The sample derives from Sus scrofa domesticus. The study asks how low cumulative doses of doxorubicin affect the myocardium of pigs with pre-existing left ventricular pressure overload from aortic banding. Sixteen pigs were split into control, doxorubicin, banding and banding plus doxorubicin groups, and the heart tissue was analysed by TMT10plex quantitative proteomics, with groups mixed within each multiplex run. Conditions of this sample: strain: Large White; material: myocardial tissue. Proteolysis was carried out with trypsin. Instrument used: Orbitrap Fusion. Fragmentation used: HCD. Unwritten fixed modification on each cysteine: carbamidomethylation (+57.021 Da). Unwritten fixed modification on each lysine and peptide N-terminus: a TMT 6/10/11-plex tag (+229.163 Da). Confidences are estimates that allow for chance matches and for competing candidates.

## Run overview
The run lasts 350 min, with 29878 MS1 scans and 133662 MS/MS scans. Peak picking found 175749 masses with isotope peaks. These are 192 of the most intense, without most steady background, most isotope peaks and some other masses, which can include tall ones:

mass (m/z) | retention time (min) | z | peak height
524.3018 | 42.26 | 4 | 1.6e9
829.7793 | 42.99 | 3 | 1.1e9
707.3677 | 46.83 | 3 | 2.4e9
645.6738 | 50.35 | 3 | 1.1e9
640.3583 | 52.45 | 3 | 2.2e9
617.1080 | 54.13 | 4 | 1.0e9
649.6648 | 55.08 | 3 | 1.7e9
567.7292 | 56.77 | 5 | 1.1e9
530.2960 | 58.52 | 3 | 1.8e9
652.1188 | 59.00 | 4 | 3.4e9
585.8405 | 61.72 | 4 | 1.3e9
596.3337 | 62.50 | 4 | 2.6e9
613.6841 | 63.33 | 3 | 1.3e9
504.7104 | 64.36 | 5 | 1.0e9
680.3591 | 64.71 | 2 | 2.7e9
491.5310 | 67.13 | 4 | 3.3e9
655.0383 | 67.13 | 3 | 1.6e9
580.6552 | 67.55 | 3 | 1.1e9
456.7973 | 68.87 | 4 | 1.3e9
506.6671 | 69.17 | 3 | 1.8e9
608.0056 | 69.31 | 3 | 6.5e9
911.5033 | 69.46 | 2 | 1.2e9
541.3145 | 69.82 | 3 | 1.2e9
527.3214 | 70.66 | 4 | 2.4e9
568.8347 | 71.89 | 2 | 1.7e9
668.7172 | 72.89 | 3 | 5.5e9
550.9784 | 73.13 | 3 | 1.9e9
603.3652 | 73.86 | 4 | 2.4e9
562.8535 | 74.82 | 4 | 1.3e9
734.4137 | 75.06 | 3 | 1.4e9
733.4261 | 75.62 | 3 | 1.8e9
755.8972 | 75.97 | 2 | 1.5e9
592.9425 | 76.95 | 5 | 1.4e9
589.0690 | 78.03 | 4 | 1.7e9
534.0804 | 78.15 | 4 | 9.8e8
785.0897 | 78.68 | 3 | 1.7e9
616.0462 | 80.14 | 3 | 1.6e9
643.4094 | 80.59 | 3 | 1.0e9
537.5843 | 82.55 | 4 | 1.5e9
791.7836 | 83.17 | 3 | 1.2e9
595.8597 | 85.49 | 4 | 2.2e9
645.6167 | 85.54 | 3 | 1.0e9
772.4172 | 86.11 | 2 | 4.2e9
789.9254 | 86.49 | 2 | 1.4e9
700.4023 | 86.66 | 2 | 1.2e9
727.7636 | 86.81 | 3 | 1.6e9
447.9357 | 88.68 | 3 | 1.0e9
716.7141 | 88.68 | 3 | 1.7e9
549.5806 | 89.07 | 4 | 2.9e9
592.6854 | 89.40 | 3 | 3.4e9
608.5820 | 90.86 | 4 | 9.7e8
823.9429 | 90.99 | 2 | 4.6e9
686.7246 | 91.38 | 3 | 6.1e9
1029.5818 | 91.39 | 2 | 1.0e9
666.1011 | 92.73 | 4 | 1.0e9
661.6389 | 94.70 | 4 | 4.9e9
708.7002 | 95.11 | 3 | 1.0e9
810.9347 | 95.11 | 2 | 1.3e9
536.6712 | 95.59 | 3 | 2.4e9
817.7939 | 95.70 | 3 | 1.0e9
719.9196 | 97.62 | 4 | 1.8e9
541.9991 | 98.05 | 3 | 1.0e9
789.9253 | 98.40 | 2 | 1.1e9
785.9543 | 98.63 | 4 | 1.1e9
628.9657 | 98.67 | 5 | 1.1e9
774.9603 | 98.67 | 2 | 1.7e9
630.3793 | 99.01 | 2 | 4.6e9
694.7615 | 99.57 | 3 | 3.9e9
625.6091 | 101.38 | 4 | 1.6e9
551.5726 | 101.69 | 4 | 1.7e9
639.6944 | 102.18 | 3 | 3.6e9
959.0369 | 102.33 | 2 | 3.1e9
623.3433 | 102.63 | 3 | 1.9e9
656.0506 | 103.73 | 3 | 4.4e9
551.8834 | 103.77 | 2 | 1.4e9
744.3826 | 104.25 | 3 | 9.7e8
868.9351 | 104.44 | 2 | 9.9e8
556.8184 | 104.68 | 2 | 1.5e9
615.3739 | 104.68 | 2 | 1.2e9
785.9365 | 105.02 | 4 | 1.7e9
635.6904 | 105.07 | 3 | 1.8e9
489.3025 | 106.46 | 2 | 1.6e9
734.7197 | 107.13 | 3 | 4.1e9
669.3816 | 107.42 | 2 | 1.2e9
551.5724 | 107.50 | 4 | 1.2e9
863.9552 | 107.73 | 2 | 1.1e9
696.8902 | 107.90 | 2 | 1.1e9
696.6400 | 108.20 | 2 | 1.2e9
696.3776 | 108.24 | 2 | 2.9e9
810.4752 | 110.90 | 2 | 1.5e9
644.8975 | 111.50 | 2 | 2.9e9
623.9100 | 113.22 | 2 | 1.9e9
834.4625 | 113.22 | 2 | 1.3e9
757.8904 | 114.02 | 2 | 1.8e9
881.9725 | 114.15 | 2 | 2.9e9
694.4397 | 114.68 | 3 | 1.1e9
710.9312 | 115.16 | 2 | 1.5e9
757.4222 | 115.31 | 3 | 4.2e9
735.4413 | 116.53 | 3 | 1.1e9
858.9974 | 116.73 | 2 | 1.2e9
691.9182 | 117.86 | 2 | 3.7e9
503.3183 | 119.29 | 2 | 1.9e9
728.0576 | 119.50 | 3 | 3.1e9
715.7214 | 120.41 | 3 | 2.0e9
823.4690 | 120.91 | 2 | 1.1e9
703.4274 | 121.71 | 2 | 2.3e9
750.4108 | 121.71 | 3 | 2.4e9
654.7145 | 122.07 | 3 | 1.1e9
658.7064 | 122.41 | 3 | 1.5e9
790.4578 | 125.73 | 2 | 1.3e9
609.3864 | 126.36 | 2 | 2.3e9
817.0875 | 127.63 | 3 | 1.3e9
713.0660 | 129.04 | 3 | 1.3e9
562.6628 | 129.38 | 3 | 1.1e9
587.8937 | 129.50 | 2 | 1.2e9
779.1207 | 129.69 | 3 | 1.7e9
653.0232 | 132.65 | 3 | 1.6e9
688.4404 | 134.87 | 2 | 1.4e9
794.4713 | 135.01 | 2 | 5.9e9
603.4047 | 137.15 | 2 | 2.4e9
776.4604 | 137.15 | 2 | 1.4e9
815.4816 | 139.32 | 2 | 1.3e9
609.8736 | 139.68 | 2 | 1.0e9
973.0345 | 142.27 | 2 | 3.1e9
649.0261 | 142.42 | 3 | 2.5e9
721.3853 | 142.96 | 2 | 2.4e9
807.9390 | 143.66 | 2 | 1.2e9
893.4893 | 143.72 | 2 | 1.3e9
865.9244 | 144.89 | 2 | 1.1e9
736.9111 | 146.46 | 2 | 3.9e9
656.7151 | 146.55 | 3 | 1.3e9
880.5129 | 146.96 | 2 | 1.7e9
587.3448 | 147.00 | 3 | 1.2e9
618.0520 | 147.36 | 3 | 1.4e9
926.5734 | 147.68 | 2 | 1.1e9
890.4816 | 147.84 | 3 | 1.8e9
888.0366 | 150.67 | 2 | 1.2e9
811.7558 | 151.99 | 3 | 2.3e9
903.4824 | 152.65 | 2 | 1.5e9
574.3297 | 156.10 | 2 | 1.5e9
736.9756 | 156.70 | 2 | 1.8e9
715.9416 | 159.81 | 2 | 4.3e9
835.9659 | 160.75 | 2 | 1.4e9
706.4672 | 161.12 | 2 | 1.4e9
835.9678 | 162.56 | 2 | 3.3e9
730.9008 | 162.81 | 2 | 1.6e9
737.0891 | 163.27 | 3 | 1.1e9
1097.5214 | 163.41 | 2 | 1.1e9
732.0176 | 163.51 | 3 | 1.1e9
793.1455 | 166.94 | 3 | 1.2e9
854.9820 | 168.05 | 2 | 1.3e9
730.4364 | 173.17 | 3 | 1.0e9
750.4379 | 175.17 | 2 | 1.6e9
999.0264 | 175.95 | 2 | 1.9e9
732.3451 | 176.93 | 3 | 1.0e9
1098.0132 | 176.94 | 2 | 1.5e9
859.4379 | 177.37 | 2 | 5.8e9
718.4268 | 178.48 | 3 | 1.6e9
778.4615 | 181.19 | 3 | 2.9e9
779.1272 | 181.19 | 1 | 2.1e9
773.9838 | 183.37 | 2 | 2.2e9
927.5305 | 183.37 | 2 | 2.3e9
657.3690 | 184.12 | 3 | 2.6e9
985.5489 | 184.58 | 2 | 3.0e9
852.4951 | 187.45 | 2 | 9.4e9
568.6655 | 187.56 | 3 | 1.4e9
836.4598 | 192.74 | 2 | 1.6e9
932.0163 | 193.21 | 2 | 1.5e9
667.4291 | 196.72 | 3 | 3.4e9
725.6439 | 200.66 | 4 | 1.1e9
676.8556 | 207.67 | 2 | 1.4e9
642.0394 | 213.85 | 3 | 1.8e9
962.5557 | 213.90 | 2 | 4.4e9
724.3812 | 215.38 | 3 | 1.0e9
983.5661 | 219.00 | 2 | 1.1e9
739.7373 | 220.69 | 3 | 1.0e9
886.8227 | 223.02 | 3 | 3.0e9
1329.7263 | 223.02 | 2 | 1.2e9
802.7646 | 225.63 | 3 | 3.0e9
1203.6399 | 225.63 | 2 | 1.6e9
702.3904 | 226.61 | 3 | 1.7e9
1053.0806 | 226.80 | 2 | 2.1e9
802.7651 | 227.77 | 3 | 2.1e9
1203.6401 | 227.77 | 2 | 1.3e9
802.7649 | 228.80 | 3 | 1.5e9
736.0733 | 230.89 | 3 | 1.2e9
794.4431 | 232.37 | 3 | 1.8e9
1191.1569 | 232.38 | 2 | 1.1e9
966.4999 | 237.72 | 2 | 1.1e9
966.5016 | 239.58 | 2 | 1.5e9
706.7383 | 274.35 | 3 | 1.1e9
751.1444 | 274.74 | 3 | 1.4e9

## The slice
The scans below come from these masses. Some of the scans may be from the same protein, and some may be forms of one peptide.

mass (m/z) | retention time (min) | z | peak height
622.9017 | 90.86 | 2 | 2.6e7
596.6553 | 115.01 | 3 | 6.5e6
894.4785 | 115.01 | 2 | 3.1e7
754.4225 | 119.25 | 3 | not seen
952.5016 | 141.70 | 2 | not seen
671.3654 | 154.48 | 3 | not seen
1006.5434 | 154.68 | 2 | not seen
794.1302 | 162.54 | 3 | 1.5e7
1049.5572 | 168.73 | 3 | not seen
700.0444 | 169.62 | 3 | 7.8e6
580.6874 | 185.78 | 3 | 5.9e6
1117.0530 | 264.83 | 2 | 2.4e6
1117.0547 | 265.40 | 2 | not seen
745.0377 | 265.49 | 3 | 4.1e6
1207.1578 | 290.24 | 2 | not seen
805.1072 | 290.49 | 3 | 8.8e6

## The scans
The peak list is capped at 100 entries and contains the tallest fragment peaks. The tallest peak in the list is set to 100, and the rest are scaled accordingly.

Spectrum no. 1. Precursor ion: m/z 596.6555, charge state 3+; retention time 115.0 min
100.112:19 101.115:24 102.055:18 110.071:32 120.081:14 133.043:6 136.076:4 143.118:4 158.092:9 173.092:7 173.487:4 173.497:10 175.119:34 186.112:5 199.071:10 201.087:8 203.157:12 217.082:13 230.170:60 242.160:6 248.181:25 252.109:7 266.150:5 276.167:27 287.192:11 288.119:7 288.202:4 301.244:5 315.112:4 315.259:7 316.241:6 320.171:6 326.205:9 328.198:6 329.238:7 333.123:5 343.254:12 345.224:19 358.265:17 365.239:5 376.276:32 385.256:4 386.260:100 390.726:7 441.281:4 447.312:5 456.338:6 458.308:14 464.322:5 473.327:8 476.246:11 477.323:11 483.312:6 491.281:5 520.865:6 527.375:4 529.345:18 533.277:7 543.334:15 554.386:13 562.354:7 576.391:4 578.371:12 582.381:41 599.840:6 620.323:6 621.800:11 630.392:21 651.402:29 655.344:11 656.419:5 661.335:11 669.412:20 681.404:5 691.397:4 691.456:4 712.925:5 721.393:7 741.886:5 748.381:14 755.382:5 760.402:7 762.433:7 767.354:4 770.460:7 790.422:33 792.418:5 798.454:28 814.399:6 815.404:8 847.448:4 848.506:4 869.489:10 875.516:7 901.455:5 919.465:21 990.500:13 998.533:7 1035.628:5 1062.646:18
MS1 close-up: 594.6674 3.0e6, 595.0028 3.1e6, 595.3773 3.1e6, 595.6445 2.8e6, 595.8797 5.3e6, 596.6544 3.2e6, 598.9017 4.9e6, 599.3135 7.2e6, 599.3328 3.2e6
Peptide: GVPVSEAECTALGLR, very strong
Peak assignments: y1 175.119; y2 288.202; y3 345.224; y4 458.308; y5 529.345; y6 630.392; y7 790.422; y8 919.465; y9 990.500; b1 287.192; b2 386.260; b3 483.312; b4 582.381; b5 669.412; b6 798.454; b7 869.489; b8 998.533; y1-NH3 158.092; y3-NH3 328.198; y4-NH3 441.281; y8-H2O 901.455; b5-H2O 651.402; a2 358.265; a4 554.386; a6 770.460; internal-SEA 288.119; internal-CTA-H2O 315.112; internal-CTA 333.123; imm. E 102.055; imm. C(cam) 133.043; intact tag 230.170

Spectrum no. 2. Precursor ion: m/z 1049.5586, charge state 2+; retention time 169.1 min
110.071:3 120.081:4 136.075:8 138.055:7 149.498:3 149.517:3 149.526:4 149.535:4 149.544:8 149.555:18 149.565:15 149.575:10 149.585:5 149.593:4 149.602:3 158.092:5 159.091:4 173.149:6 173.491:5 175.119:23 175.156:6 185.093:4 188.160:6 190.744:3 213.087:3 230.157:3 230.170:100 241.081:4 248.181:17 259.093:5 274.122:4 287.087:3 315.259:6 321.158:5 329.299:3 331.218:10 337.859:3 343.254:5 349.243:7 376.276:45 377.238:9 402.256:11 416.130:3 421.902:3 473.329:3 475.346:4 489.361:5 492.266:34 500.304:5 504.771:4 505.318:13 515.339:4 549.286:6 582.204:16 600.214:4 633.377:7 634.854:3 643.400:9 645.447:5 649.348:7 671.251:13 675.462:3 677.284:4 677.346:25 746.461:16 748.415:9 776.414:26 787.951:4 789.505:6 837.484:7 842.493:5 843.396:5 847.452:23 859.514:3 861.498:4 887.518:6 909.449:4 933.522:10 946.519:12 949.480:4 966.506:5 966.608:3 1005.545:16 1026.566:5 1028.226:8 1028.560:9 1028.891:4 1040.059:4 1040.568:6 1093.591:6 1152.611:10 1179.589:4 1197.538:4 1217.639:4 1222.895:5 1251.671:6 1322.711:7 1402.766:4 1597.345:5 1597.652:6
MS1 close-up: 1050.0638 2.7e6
Peptide: FDGQVAVFGSDLQEK, very strong
Peak assignments: y1 376.276; y2 505.318; y3 633.377; y4 746.461; y7 1005.545; y8 1152.611; y9 1251.671; y10 1322.711; b1 377.238; b2 492.266; b3 549.286; b4 677.346; b5 776.414; b6 847.452; b7 946.519; b8 1093.591; a1 349.243; a4 649.348; a5 748.415; prec-H2O 2+ 1040.568; imm. F 120.081; intact tag 230.170

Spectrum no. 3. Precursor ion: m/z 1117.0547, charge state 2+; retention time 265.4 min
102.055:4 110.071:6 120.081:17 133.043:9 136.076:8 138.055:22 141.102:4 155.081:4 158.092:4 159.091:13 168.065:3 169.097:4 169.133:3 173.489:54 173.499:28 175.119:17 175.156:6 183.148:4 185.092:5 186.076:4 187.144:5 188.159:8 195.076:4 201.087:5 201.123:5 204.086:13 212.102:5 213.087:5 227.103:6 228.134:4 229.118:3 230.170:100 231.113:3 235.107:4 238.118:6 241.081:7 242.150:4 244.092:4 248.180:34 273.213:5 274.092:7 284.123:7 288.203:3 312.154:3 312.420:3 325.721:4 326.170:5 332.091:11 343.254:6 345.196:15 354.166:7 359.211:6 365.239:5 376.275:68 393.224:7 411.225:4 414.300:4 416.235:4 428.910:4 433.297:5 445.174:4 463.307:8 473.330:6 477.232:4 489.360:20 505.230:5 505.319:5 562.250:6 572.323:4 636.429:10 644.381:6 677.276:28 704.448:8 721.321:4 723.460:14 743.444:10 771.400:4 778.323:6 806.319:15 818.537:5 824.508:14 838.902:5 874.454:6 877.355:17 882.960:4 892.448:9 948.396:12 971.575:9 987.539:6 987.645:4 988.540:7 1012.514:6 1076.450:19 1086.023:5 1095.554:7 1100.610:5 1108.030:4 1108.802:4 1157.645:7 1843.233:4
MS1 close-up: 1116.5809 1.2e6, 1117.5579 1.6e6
Peptide: DCGDEAAQWFTSFLK, very strong
Peak assignments: y1 376.275; y2 489.360; y3 636.429; y4 723.460; y5 824.508; y6 971.575; y7 1157.645; b1 345.196; b2 505.230; b3 562.250; b4 677.276; b5 806.319; b6 877.355; b7 948.396; b8 1076.450; a2 477.232; a5 778.323; imm. E 102.055; imm. F 120.081; imm. C(cam) 133.043; imm. W 159.091; intact tag 230.170

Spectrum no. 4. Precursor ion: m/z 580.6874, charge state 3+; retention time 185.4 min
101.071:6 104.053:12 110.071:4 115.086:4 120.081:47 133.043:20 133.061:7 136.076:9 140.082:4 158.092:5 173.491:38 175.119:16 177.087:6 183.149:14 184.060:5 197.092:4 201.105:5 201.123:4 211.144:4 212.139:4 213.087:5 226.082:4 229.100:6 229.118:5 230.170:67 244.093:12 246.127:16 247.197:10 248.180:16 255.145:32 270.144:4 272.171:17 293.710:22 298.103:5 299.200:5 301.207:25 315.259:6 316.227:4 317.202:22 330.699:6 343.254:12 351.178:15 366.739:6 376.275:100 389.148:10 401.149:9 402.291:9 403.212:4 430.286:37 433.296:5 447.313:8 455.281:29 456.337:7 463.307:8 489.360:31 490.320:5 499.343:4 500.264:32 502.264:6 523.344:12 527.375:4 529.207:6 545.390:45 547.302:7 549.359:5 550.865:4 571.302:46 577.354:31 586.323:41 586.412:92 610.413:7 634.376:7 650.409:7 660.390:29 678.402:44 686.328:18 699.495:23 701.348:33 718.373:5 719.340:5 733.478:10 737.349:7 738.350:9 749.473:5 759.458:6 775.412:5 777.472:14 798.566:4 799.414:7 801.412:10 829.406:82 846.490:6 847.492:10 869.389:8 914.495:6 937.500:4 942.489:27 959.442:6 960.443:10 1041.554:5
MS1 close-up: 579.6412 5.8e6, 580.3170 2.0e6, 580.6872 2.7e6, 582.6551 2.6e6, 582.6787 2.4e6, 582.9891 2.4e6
Peptide: APGMDQLVLPIK, very strong
Peak assignments: y1 376.275; y2 489.360; y3 586.412; y3 2+ 293.710; y4 699.495; y5 798.566; b1 301.207; b3 455.281; b4 586.323; b5 701.348; b6 829.406; b7 942.489; b8 1041.554; a6 801.412; a7 914.495; internal-PGMD 401.149; internal-PGMDQ 529.207; imm. Q 101.071; imm. M 104.053; intact tag 230.170
Probably co-isolated: SIFTVCLDAPMPR (3+, m/z 579.31): y1 175.119; y2 272.171; y3 403.212; b2 430.286; y4 500.264; y5 571.302; b3 577.354; b4 678.402; y6 686.328; b5 777.472; y7 799.414; b6 937.500; y8 959.442

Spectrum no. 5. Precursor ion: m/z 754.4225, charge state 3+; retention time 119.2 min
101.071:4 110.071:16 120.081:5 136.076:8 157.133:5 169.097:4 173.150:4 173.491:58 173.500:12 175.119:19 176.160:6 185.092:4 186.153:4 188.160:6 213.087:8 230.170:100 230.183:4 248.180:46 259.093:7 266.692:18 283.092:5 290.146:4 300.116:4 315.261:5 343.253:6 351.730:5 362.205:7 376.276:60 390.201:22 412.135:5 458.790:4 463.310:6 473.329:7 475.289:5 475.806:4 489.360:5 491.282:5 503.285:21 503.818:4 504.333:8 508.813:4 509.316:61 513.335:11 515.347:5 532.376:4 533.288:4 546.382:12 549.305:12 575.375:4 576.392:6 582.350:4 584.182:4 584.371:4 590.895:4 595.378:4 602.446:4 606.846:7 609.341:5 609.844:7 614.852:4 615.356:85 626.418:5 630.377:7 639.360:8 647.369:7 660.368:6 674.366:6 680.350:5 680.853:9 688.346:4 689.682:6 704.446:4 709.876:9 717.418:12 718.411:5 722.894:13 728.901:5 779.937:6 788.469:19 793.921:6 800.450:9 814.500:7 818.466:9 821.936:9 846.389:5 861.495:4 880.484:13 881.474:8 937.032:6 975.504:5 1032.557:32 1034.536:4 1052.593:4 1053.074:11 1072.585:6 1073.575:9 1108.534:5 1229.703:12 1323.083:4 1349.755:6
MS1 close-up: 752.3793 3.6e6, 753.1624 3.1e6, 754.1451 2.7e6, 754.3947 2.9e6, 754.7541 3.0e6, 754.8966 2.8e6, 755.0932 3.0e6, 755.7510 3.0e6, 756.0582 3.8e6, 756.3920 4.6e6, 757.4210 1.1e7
Peptide: CILTTVDPDTGVIDRK, very strong
Peak assignments: y1 376.276; y2 532.376; y2 2+ 266.692; y6 2+ 458.790; y7 2+ 509.316; y9 1229.703; y9 2+ 615.356; y13 3+ 549.305; b1 390.201; b2 503.285; b4 717.418; b5 818.466; b7 1032.557; y2-NH3 515.347; y3-NH3 630.377; y9-NH3 2+ 606.846; b5-H2O 800.450; a1 362.205; a2 475.289; intact tag 230.170

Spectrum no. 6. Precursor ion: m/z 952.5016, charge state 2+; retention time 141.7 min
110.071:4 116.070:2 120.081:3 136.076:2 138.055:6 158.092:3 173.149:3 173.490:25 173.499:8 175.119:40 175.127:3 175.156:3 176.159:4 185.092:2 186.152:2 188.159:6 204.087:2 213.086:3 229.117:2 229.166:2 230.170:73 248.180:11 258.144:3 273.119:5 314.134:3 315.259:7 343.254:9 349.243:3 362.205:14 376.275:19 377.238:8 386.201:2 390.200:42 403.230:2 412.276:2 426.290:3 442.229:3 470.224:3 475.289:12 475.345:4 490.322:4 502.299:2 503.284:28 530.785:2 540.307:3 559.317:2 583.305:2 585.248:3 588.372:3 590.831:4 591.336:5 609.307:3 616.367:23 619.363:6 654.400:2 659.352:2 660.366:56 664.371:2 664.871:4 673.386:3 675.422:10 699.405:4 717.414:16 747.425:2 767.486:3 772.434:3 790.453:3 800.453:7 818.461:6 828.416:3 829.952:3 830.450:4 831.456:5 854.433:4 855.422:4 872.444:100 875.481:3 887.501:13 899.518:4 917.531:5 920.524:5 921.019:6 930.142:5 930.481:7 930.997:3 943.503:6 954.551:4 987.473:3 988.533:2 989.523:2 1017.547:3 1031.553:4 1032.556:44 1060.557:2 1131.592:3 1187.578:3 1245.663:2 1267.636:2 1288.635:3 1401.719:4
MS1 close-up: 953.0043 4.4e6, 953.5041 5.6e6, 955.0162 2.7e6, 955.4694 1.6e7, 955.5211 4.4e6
Relative to scan 5, the neutral mass is about 357.26 Da lighter. Recurring here: that scan's b1, b2, b4, b5 and b7. Moved by the same mass: that scan's y2 to 175.119 (y1 here), y9 to 872.444 (y8 here).
Peptide: CILTTVDPDTGVIDR, very strong
Peak assignments: y1 175.119; y3 403.230; y4 502.299; y5 559.317; y6 660.366; y8 872.444; y9 987.473; y11 1187.578; y12 1288.635; y13 1401.719; b1 390.200; b2 503.284; b3 616.367; b4 717.414; b5 818.461; b6 917.531; b7 1032.556; y1-NH3 158.092; y2-NH3 273.119; y3-NH3 386.201; y8-H2O 854.433; y8-NH3 855.422; b4-H2O 699.405; b5-H2O 800.453; b6-H2O 899.518; a1 362.205; a2 475.289; a3 588.372; prec-H2O 2+ 943.503; internal-DP-CO 185.092; internal-DP 213.086; internal-ID 229.117; internal-TGV 258.144; internal-PDT 314.134; internal-PDTGV 470.224; internal-PDTGVI 583.305; intact tag 230.170
Probably co-isolated: LM(+15.99)VELADPDAEVK (2+, m/z 952.52): y1 376.275; y2 475.345; y4 675.422; y5 790.453; y6 887.501; b7 1017.547

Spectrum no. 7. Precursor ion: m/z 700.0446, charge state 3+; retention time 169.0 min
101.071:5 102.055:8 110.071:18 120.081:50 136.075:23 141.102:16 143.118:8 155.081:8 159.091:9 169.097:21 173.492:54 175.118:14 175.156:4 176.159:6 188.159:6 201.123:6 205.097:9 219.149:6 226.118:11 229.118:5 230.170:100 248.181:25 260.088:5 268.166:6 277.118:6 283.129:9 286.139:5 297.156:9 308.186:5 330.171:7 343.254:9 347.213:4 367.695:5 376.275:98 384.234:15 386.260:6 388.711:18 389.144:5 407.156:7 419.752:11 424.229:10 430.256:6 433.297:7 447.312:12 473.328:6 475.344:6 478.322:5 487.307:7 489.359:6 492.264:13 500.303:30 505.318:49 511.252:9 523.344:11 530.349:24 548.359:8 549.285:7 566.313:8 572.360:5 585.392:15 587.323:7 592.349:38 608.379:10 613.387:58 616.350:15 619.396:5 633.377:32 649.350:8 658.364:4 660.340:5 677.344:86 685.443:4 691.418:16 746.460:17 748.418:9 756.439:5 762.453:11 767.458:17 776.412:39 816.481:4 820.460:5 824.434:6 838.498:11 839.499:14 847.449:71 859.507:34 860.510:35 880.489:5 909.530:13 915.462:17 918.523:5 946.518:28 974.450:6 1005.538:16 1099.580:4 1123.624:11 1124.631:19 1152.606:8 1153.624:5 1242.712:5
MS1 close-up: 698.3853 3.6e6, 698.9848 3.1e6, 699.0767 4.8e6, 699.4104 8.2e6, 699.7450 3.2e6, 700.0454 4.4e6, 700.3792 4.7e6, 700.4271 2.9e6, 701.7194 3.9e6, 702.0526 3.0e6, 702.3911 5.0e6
The same neutral mass as scan 2, in a different charge state and at about the same time. Recurring here: that scan's b6, b7, y1, y2, y3, y4, y7 and y8.
Peptide: FDGQVAVFGSDLQEK, very strong
Peak assignments: y1 376.275; y2 505.318; y3 633.377; y4 746.460; y7 1005.538; y8 1152.606; b2 492.264; b3 549.285; b4 677.344; b5 776.412; b6 847.449; b7 946.518; y2-H2O 487.307; y3-NH3 616.350; y3-H2O 2+ 308.186; a4 649.350; a5 748.418; a7 918.523; internal-GSD 260.088; internal-FGSD 407.156; imm. Q 101.071; imm. E 102.055; imm. F 120.081; intact tag 230.170
Probably co-isolated: GVNLPGAAVDLPAVSEK (3+, m/z 699.08): b2 386.260; b3 500.303; y3 592.349; b4 613.387; y4 691.418; y5 762.453; b6 767.458; b7 838.498; y6 859.507; b8 909.530; b10 1123.624

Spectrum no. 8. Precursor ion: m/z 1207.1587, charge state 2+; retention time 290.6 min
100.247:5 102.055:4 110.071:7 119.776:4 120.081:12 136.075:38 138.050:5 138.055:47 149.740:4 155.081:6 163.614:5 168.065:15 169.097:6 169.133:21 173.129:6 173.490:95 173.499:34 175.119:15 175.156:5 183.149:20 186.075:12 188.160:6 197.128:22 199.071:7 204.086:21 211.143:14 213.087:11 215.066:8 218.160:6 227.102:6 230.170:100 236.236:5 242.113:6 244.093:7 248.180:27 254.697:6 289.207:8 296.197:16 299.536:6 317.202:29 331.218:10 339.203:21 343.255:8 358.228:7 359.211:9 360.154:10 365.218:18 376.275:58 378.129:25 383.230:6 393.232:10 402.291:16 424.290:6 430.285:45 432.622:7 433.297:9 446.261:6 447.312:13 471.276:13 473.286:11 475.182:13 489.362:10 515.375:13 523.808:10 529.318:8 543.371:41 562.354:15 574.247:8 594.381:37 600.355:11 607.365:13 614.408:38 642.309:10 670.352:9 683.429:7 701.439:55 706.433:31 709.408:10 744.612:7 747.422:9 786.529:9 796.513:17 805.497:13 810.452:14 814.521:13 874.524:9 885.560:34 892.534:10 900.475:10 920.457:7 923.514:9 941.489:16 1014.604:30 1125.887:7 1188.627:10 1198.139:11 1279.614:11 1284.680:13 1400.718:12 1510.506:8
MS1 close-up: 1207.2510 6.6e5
Peptide: SLLASLAEPDFVMTDFAK, very strong
Peak assignments: y1 376.275; y2 447.312; y3 594.381; y4 709.408; y5 810.452; y6 941.489; b1 317.202; b2 430.285; b3 543.371; b4 614.408; b5 701.439; b6 814.521; b7 885.560; b8 1014.604; b5-H2O 683.429; b6-H2O 796.513; a1 289.207; a2 402.291; a3 515.375; a6 786.529; internal-PDF 360.154; imm. E 102.055; imm. F 120.081; intact tag 230.170

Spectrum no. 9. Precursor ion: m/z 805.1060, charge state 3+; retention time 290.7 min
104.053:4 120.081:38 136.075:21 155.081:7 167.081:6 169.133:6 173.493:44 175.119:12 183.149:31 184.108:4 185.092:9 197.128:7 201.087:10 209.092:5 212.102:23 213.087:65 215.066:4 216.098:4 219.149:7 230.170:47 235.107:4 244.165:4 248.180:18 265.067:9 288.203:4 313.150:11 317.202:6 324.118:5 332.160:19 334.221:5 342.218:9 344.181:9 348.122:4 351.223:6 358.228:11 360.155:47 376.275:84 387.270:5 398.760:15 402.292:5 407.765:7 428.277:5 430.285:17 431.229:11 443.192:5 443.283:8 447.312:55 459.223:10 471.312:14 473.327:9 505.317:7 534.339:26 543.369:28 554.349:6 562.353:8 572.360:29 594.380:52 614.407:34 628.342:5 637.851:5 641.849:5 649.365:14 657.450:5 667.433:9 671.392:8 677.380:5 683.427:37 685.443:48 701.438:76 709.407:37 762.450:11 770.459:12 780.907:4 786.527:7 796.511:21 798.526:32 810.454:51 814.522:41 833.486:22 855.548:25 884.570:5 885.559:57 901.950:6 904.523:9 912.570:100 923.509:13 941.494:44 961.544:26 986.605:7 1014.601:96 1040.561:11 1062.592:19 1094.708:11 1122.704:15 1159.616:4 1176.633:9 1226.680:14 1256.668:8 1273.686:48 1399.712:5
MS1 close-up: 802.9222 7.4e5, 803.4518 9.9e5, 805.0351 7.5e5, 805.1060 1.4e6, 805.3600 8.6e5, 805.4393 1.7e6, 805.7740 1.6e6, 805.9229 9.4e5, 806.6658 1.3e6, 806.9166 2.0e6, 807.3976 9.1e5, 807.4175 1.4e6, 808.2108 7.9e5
The same neutral mass as scan 8, in a different charge state and at about the same time. The peaks in common include that scan's b7, b8, y1, y2, y3, y4, y5 and y6.
Peptide: SLLASLAEPDFVMTDFAK, very strong
Peak assignments: y1 376.275; y2 447.312; y3 594.380; y4 709.407; y5 810.454; y6 941.494; y7 1040.561; y10 1399.712; b1 317.202; b2 430.285; b3 543.369; b4 614.407; b5 701.438; b6 814.522; b7 885.559; b8 1014.601; b10 1226.680; b5-H2O 683.427; b6-H2O 796.511; a2 402.292; a6 786.527; a8 986.605; internal-PD-CO 185.092; internal-AE 201.087; internal-PD 213.087; internal-MTD 348.122; internal-PDF 360.155; internal-PDFV 459.223; imm. M 104.053; imm. F 120.081; intact tag 230.170

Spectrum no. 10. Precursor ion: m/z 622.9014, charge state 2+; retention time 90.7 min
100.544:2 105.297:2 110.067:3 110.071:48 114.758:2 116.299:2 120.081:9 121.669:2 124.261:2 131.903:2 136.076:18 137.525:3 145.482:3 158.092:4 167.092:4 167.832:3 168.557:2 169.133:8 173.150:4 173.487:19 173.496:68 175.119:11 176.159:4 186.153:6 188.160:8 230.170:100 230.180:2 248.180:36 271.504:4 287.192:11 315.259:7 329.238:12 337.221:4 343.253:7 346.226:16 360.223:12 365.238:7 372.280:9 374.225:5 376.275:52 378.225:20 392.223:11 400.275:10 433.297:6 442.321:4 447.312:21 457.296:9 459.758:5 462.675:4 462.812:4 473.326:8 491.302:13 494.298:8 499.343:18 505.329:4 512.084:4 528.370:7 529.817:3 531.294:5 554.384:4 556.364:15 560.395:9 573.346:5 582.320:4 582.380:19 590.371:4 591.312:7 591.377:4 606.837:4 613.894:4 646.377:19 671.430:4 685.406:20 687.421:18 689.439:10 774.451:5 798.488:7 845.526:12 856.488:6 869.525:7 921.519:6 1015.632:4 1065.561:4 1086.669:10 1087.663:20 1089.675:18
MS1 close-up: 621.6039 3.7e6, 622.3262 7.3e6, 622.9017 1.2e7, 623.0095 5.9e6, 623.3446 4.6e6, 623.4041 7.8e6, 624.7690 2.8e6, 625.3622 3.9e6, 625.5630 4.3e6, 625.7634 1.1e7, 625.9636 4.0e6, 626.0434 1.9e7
Peptide: GLGVEIAK, very strong
Peak assignments: y1 376.275; y2 447.312; y3 560.395; y4 689.439; y6 845.526; b1 287.192; b2 400.275; b3 457.296; b4 556.364; b5 685.406; b6 798.488; b7 869.525; y4-H2O 671.430; a2 372.280; a4 528.370; prec-H2O 2+ 613.894; intact tag 230.170

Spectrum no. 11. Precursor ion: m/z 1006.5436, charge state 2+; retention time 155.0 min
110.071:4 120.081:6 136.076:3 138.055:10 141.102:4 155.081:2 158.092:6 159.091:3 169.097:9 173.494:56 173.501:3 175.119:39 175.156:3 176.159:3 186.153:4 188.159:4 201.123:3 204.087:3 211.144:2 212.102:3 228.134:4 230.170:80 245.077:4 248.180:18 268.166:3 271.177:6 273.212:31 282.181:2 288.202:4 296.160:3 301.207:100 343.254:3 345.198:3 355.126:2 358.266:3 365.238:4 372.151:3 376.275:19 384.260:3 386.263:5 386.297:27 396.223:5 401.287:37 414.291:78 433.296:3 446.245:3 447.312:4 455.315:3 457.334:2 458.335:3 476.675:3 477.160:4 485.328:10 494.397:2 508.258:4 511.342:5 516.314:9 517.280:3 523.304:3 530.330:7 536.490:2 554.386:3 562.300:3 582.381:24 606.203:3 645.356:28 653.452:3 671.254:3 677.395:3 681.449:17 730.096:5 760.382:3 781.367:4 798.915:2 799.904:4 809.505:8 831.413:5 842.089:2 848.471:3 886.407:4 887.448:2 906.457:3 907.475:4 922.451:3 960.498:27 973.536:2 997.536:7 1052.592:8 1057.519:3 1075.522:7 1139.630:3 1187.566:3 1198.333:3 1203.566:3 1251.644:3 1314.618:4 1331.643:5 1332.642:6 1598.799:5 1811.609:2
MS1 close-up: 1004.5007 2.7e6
Peptide: ALPAVQQDSLDEDLIR, very strong
Peak assignments: y1 175.119; y2 288.202; y3 401.287; y4 516.314; y5 645.356; y6 760.382; y8 960.498; y9 1075.522; y11 1331.643; y14 1598.799; y14 2+ 799.904; b1 301.207; b2 414.291; b3 511.342; b4 582.381; b5 681.449; b6 809.505; b8 1052.592; b9 1139.630; y1-NH3 158.092; y2-NH3 271.177; y3-NH3 384.260; y9-H2O 1057.519; y11-NH3 1314.618; a1 273.212; a2 386.297; a4 554.386; a5 653.452; prec-H2O 2+ 997.536; internal-PA-CO 141.102; internal-PA 169.097; internal-SL 201.123; internal-LP 211.144; internal-VQ 228.134; internal-DE 245.077; internal-PAV 268.166; internal-LPA 282.181; internal-QQD 372.151; internal-PAVQ 396.223; intact tag 230.170; y11 iso1 1332.642

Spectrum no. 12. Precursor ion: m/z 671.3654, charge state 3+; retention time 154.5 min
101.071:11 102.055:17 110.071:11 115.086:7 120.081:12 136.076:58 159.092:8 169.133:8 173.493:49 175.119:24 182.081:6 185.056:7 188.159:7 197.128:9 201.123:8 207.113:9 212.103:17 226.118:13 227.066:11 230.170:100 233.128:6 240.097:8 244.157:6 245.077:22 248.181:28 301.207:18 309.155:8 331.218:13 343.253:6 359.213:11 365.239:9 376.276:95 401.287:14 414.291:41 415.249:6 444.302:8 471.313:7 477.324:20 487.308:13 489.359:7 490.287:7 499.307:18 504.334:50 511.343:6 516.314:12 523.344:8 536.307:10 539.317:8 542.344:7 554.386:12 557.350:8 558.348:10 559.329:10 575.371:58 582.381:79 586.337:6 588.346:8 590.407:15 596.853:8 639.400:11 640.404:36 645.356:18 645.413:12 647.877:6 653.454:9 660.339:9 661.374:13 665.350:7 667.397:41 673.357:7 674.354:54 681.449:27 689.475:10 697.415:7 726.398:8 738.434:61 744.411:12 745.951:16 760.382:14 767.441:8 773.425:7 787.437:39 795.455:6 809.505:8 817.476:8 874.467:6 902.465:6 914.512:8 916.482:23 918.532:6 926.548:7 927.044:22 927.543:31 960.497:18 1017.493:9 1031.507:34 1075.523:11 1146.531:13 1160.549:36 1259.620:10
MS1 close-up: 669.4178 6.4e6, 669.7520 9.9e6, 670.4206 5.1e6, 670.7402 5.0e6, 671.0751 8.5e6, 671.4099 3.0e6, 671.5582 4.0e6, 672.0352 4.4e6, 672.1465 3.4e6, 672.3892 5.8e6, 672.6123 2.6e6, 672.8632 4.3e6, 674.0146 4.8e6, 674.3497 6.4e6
Same neutral mass as scan 11, in a different charge state. The peaks in common include that scan's b6, y1, y3, y4, y5, y6, y8 and y9.
Peptide: ALPAVQQDSLDEDLIR, very strong
Peak assignments: y1 175.119; y3 401.287; y4 516.314; y5 645.356; y6 760.382; y8 960.497; y9 1075.523; b1 301.207; b2 414.291; b3 511.343; b4 582.381; b5 681.449; b6 809.505; a4 554.386; a5 653.454; imm. Q 101.071; imm. E 102.055; intact tag 230.170

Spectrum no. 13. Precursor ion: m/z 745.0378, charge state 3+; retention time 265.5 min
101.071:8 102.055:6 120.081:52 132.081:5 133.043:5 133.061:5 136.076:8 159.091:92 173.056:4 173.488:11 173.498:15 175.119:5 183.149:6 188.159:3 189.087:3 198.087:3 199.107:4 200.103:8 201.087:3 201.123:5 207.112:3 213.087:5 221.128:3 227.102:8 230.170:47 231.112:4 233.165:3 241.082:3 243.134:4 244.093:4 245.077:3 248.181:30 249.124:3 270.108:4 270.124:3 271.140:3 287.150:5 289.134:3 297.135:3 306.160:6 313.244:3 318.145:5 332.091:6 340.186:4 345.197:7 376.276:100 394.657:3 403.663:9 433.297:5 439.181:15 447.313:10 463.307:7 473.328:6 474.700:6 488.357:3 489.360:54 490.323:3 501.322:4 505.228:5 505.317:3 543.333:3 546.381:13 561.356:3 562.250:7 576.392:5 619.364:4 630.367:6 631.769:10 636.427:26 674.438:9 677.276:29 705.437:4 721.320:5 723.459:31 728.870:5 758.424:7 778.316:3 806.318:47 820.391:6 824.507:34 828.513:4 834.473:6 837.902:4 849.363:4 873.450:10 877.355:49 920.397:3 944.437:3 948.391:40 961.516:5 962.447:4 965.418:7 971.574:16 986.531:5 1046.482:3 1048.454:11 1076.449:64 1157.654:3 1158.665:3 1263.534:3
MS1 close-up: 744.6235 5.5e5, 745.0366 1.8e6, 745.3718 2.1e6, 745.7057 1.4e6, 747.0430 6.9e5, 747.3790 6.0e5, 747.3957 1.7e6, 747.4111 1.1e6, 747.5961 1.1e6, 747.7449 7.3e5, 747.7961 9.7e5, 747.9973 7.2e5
The same neutral mass as scan 3, in a different charge state and at about the same time. Shared peaks include that scan's b8, y1, y2, y3, y4, y5, y6 and y7.
Peptide: DCGDEAAQWFTSFLK, very strong
Peak assignments: y1 376.276; y2 489.360; y3 636.427; y4 723.459; y5 824.507; y6 971.574; y7 1157.654; b1 345.197; b2 505.228; b3 562.250; b4 677.276; b5 806.318; b6 877.355; b7 948.391; b8 1076.449; a6 849.363; a7 920.397; a8 1048.454; internal-GD 173.056; internal-TS 189.087; internal-AQ 200.103; internal-EA 201.087; internal-FT-CO 221.128; internal-FT-H2O 231.112; internal-DE 245.077; internal-FT 249.124; internal-AAQ 271.140; imm. Q 101.071; imm. E 102.055; imm. F 120.081; imm. C(cam) 133.043; imm. W 159.091; intact tag 230.170; y7 iso1 1158.665
Probably co-isolated: ELASQPDVDGFLVGGASLKPEFVDIINAK (5+, m/z 744.22): y2 447.313; b3 543.333; y3 561.356; b4 630.367; y4 674.438; b5 758.424

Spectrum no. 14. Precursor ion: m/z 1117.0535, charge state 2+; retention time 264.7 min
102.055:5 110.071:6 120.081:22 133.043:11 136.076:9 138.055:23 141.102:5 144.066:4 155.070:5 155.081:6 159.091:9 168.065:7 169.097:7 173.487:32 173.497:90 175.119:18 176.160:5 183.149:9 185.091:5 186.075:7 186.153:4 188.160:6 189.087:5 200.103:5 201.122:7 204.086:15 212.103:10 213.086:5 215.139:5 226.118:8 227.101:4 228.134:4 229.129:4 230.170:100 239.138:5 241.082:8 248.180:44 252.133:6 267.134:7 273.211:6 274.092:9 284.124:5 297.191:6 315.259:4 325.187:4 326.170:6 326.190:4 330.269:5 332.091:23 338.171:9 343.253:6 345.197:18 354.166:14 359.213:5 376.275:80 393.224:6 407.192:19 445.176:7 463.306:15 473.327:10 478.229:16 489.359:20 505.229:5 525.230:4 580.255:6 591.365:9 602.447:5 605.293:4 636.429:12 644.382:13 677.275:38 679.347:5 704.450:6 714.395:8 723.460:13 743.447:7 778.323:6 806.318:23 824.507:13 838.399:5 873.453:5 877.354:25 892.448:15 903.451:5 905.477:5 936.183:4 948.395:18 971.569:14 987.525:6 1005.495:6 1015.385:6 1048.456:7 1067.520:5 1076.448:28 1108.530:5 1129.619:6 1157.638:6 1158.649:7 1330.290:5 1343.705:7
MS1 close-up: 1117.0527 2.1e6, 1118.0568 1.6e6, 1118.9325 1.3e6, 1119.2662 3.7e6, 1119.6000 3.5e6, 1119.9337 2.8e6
Same neutral mass as scan 13, in a different charge state. Shared peaks include scan 13's b7, b8, y1, y2, y3, y4, y5 and y6.
Peptide: DCGDEAAQWFTSFLK, very strong
Peak assignments: y1 376.275; y2 489.359; y3 636.429; y4 723.460; y5 824.507; y6 971.569; y10 2+ 714.395; b1 345.197; b2 505.229; b4 677.275; b5 806.318; b6 877.354; b7 948.395; b8 1076.448; a5 778.323; a8 1048.456; prec-NH3 2+ 1108.530; imm. E 102.055; imm. F 120.081; imm. C(cam) 133.043; imm. W 159.091; intact tag 230.170

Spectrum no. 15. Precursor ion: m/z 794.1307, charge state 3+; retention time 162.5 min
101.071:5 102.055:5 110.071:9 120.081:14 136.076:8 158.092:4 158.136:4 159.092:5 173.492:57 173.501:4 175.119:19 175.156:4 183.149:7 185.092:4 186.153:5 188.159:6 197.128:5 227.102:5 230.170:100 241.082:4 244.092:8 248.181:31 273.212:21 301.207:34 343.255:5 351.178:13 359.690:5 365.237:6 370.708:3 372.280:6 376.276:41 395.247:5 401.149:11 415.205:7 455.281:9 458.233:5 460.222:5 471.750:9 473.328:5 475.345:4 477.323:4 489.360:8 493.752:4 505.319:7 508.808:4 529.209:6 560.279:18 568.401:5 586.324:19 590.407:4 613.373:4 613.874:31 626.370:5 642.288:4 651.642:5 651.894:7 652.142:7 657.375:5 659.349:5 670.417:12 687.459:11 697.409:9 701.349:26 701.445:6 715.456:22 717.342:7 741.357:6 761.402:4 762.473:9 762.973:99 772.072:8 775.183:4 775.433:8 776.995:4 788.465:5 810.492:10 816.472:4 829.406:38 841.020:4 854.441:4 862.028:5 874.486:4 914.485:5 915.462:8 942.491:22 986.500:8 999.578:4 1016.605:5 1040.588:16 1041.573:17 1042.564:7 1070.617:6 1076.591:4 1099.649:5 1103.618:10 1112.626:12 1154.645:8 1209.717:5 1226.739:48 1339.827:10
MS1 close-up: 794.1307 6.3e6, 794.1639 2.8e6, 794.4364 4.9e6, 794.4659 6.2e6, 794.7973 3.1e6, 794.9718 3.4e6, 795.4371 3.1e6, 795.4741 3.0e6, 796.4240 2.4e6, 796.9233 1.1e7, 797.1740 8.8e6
Compared with scan 4, the neutral mass is about 640.33 Da heavier. Recurring here: scan 4's b1, b3, b4, b5, b6 and b7. Shifted by that mass, divided by the ion's charge: that scan's y1 to 1016.605 (y7 here), y3 to 1226.739 (y9 here), y3 2+ to 613.874 (y9 2+ here), y4 to 1339.827 (y10 here).
Peptide: APGMDQLVLPIKVPSSNR, very strong
Peak assignments: y1 175.119; y5 560.279; y6 659.349; y7 1016.605; y7 2+ 508.808; y9 1226.739; y9 2+ 613.874; y10 1339.827; y10 2+ 670.417; y17 2+ 1040.588; b1 301.207; b3 455.281; b4 586.324; b5 701.349; b6 829.406; b7 942.491; b9 1154.645; y1-NH3 158.092; y7-NH3 999.578; y9-NH3 1209.717; a1 273.212; internal-PGMD 401.149; internal-PGMDQ 529.209; internal-PIK 568.401; internal-PGMDQL 642.288; imm. Q 101.071; intact tag 230.170
Probably co-isolated: M(+15.99)IAEAIPELK (2+, m/z 794.97): y1 376.276; y2 489.360; y4 715.456; b5 761.402; b6 874.486; y8 1099.649

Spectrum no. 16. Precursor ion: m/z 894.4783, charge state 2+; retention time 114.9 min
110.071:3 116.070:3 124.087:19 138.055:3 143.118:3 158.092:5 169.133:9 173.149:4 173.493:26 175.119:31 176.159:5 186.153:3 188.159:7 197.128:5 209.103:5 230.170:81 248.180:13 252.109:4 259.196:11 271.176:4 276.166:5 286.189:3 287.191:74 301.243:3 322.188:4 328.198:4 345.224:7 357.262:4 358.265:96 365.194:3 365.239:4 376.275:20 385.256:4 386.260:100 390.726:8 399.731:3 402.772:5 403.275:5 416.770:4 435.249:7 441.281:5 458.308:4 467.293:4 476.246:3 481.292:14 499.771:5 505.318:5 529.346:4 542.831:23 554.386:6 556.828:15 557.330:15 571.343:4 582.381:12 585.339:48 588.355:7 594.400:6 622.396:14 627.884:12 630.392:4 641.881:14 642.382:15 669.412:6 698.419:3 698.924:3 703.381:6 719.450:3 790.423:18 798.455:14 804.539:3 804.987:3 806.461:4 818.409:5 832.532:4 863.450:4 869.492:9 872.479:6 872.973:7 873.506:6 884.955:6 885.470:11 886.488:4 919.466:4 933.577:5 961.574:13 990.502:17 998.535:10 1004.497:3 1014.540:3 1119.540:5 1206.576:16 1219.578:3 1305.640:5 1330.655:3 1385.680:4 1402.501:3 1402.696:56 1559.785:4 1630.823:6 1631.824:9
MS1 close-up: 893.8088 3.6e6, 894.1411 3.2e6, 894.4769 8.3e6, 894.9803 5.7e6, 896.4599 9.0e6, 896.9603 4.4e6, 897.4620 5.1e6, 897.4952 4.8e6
The same neutral mass as scan 1, at another charge and at about the same time. Shared peaks include that scan's y1, y3, y4, y5, y6, y7, y8 and y9.
Peptide: GVPVSEAECTALGLR, very strong
Peak assignments: y1 175.119; y3 345.224; y4 458.308; y5 529.346; y6 630.392; y7 790.423; y8 919.466; y9 990.502; y10 1119.540; y11 1206.576; y12 1305.640; y13 1402.696; b1 287.191; b2 386.260; b4 582.381; b5 669.412; b6 798.455; b7 869.492; b8 998.535; b11 1330.655; y1-NH3 158.092; y2-NH3 271.176; y3-NH3 328.198; y4-NH3 441.281; y13-NH3 1385.680; a1 259.196; a2 358.265; a4 554.386; prec-H2O 2+ 885.470; internal-VP-CO 169.133; internal-VP 197.128; intact tag 230.170

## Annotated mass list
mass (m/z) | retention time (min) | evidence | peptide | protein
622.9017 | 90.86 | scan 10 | GLGVEIAK | UBA1
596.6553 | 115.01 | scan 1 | GVPVSEAECTALGLR | Mitochondrial amidoxime reducing component 2 (A0A480MK06)
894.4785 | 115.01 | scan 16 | GVPVSEAECTALGLR | Mitochondrial amidoxime reducing component 2 (A0A480MK06)
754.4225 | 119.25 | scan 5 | CILTTVDPDTGVIDRK | Mitochondrial amidoxime reducing component 2 (A0A480MK06)
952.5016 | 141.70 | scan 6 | CILTTVDPDTGVIDR | Mitochondrial amidoxime reducing component 2 (A0A480MK06)
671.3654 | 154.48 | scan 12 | ALPAVQQDSLDEDLIR | UBA1
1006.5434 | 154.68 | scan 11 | ALPAVQQDSLDEDLIR | UBA1
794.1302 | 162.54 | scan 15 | APGMDQLVLPIKVPSSNR | Mitochondrial amidoxime reducing component 2 (A0A480MK06)
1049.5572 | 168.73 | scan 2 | FDGQVAVFGSDLQEK | UBA1
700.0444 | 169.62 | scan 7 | FDGQVAVFGSDLQEK | UBA1
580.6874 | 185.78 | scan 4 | APGMDQLVLPIK | Mitochondrial amidoxime reducing component 2 (A0A480MK06)
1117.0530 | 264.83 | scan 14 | DCGDEAAQWFTSFLK | Mitochondrial amidoxime reducing component 2 (A0A480MK06)
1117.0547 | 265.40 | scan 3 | DCGDEAAQWFTSFLK | Mitochondrial amidoxime reducing component 2 (A0A480MK06)
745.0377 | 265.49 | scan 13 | DCGDEAAQWFTSFLK | Mitochondrial amidoxime reducing component 2 (A0A480MK06)
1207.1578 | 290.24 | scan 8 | SLLASLAEPDFVMTDFAK | UBA1
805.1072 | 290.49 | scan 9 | SLLASLAEPDFVMTDFAK | UBA1

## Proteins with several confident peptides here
- Scans 1, 3, 4, 5, 6, 13, 14, 15 and 16: 6 peptides of Mitochondrial amidoxime reducing component 2 (A0A480MK06). These scans cover residues 210-224, 267-284, 299-313 and 412-427 of its 475 residues.
- Scans 2, 7, 8, 9, 10, 11 and 12: 4 peptides of Ubiquitin-like modifier-activating enzyme 1 (UBA1, A0A0B8RZ10). These scans cover residues 82-89, 305-322, 369-384 and 451-465 of its 1058 residues.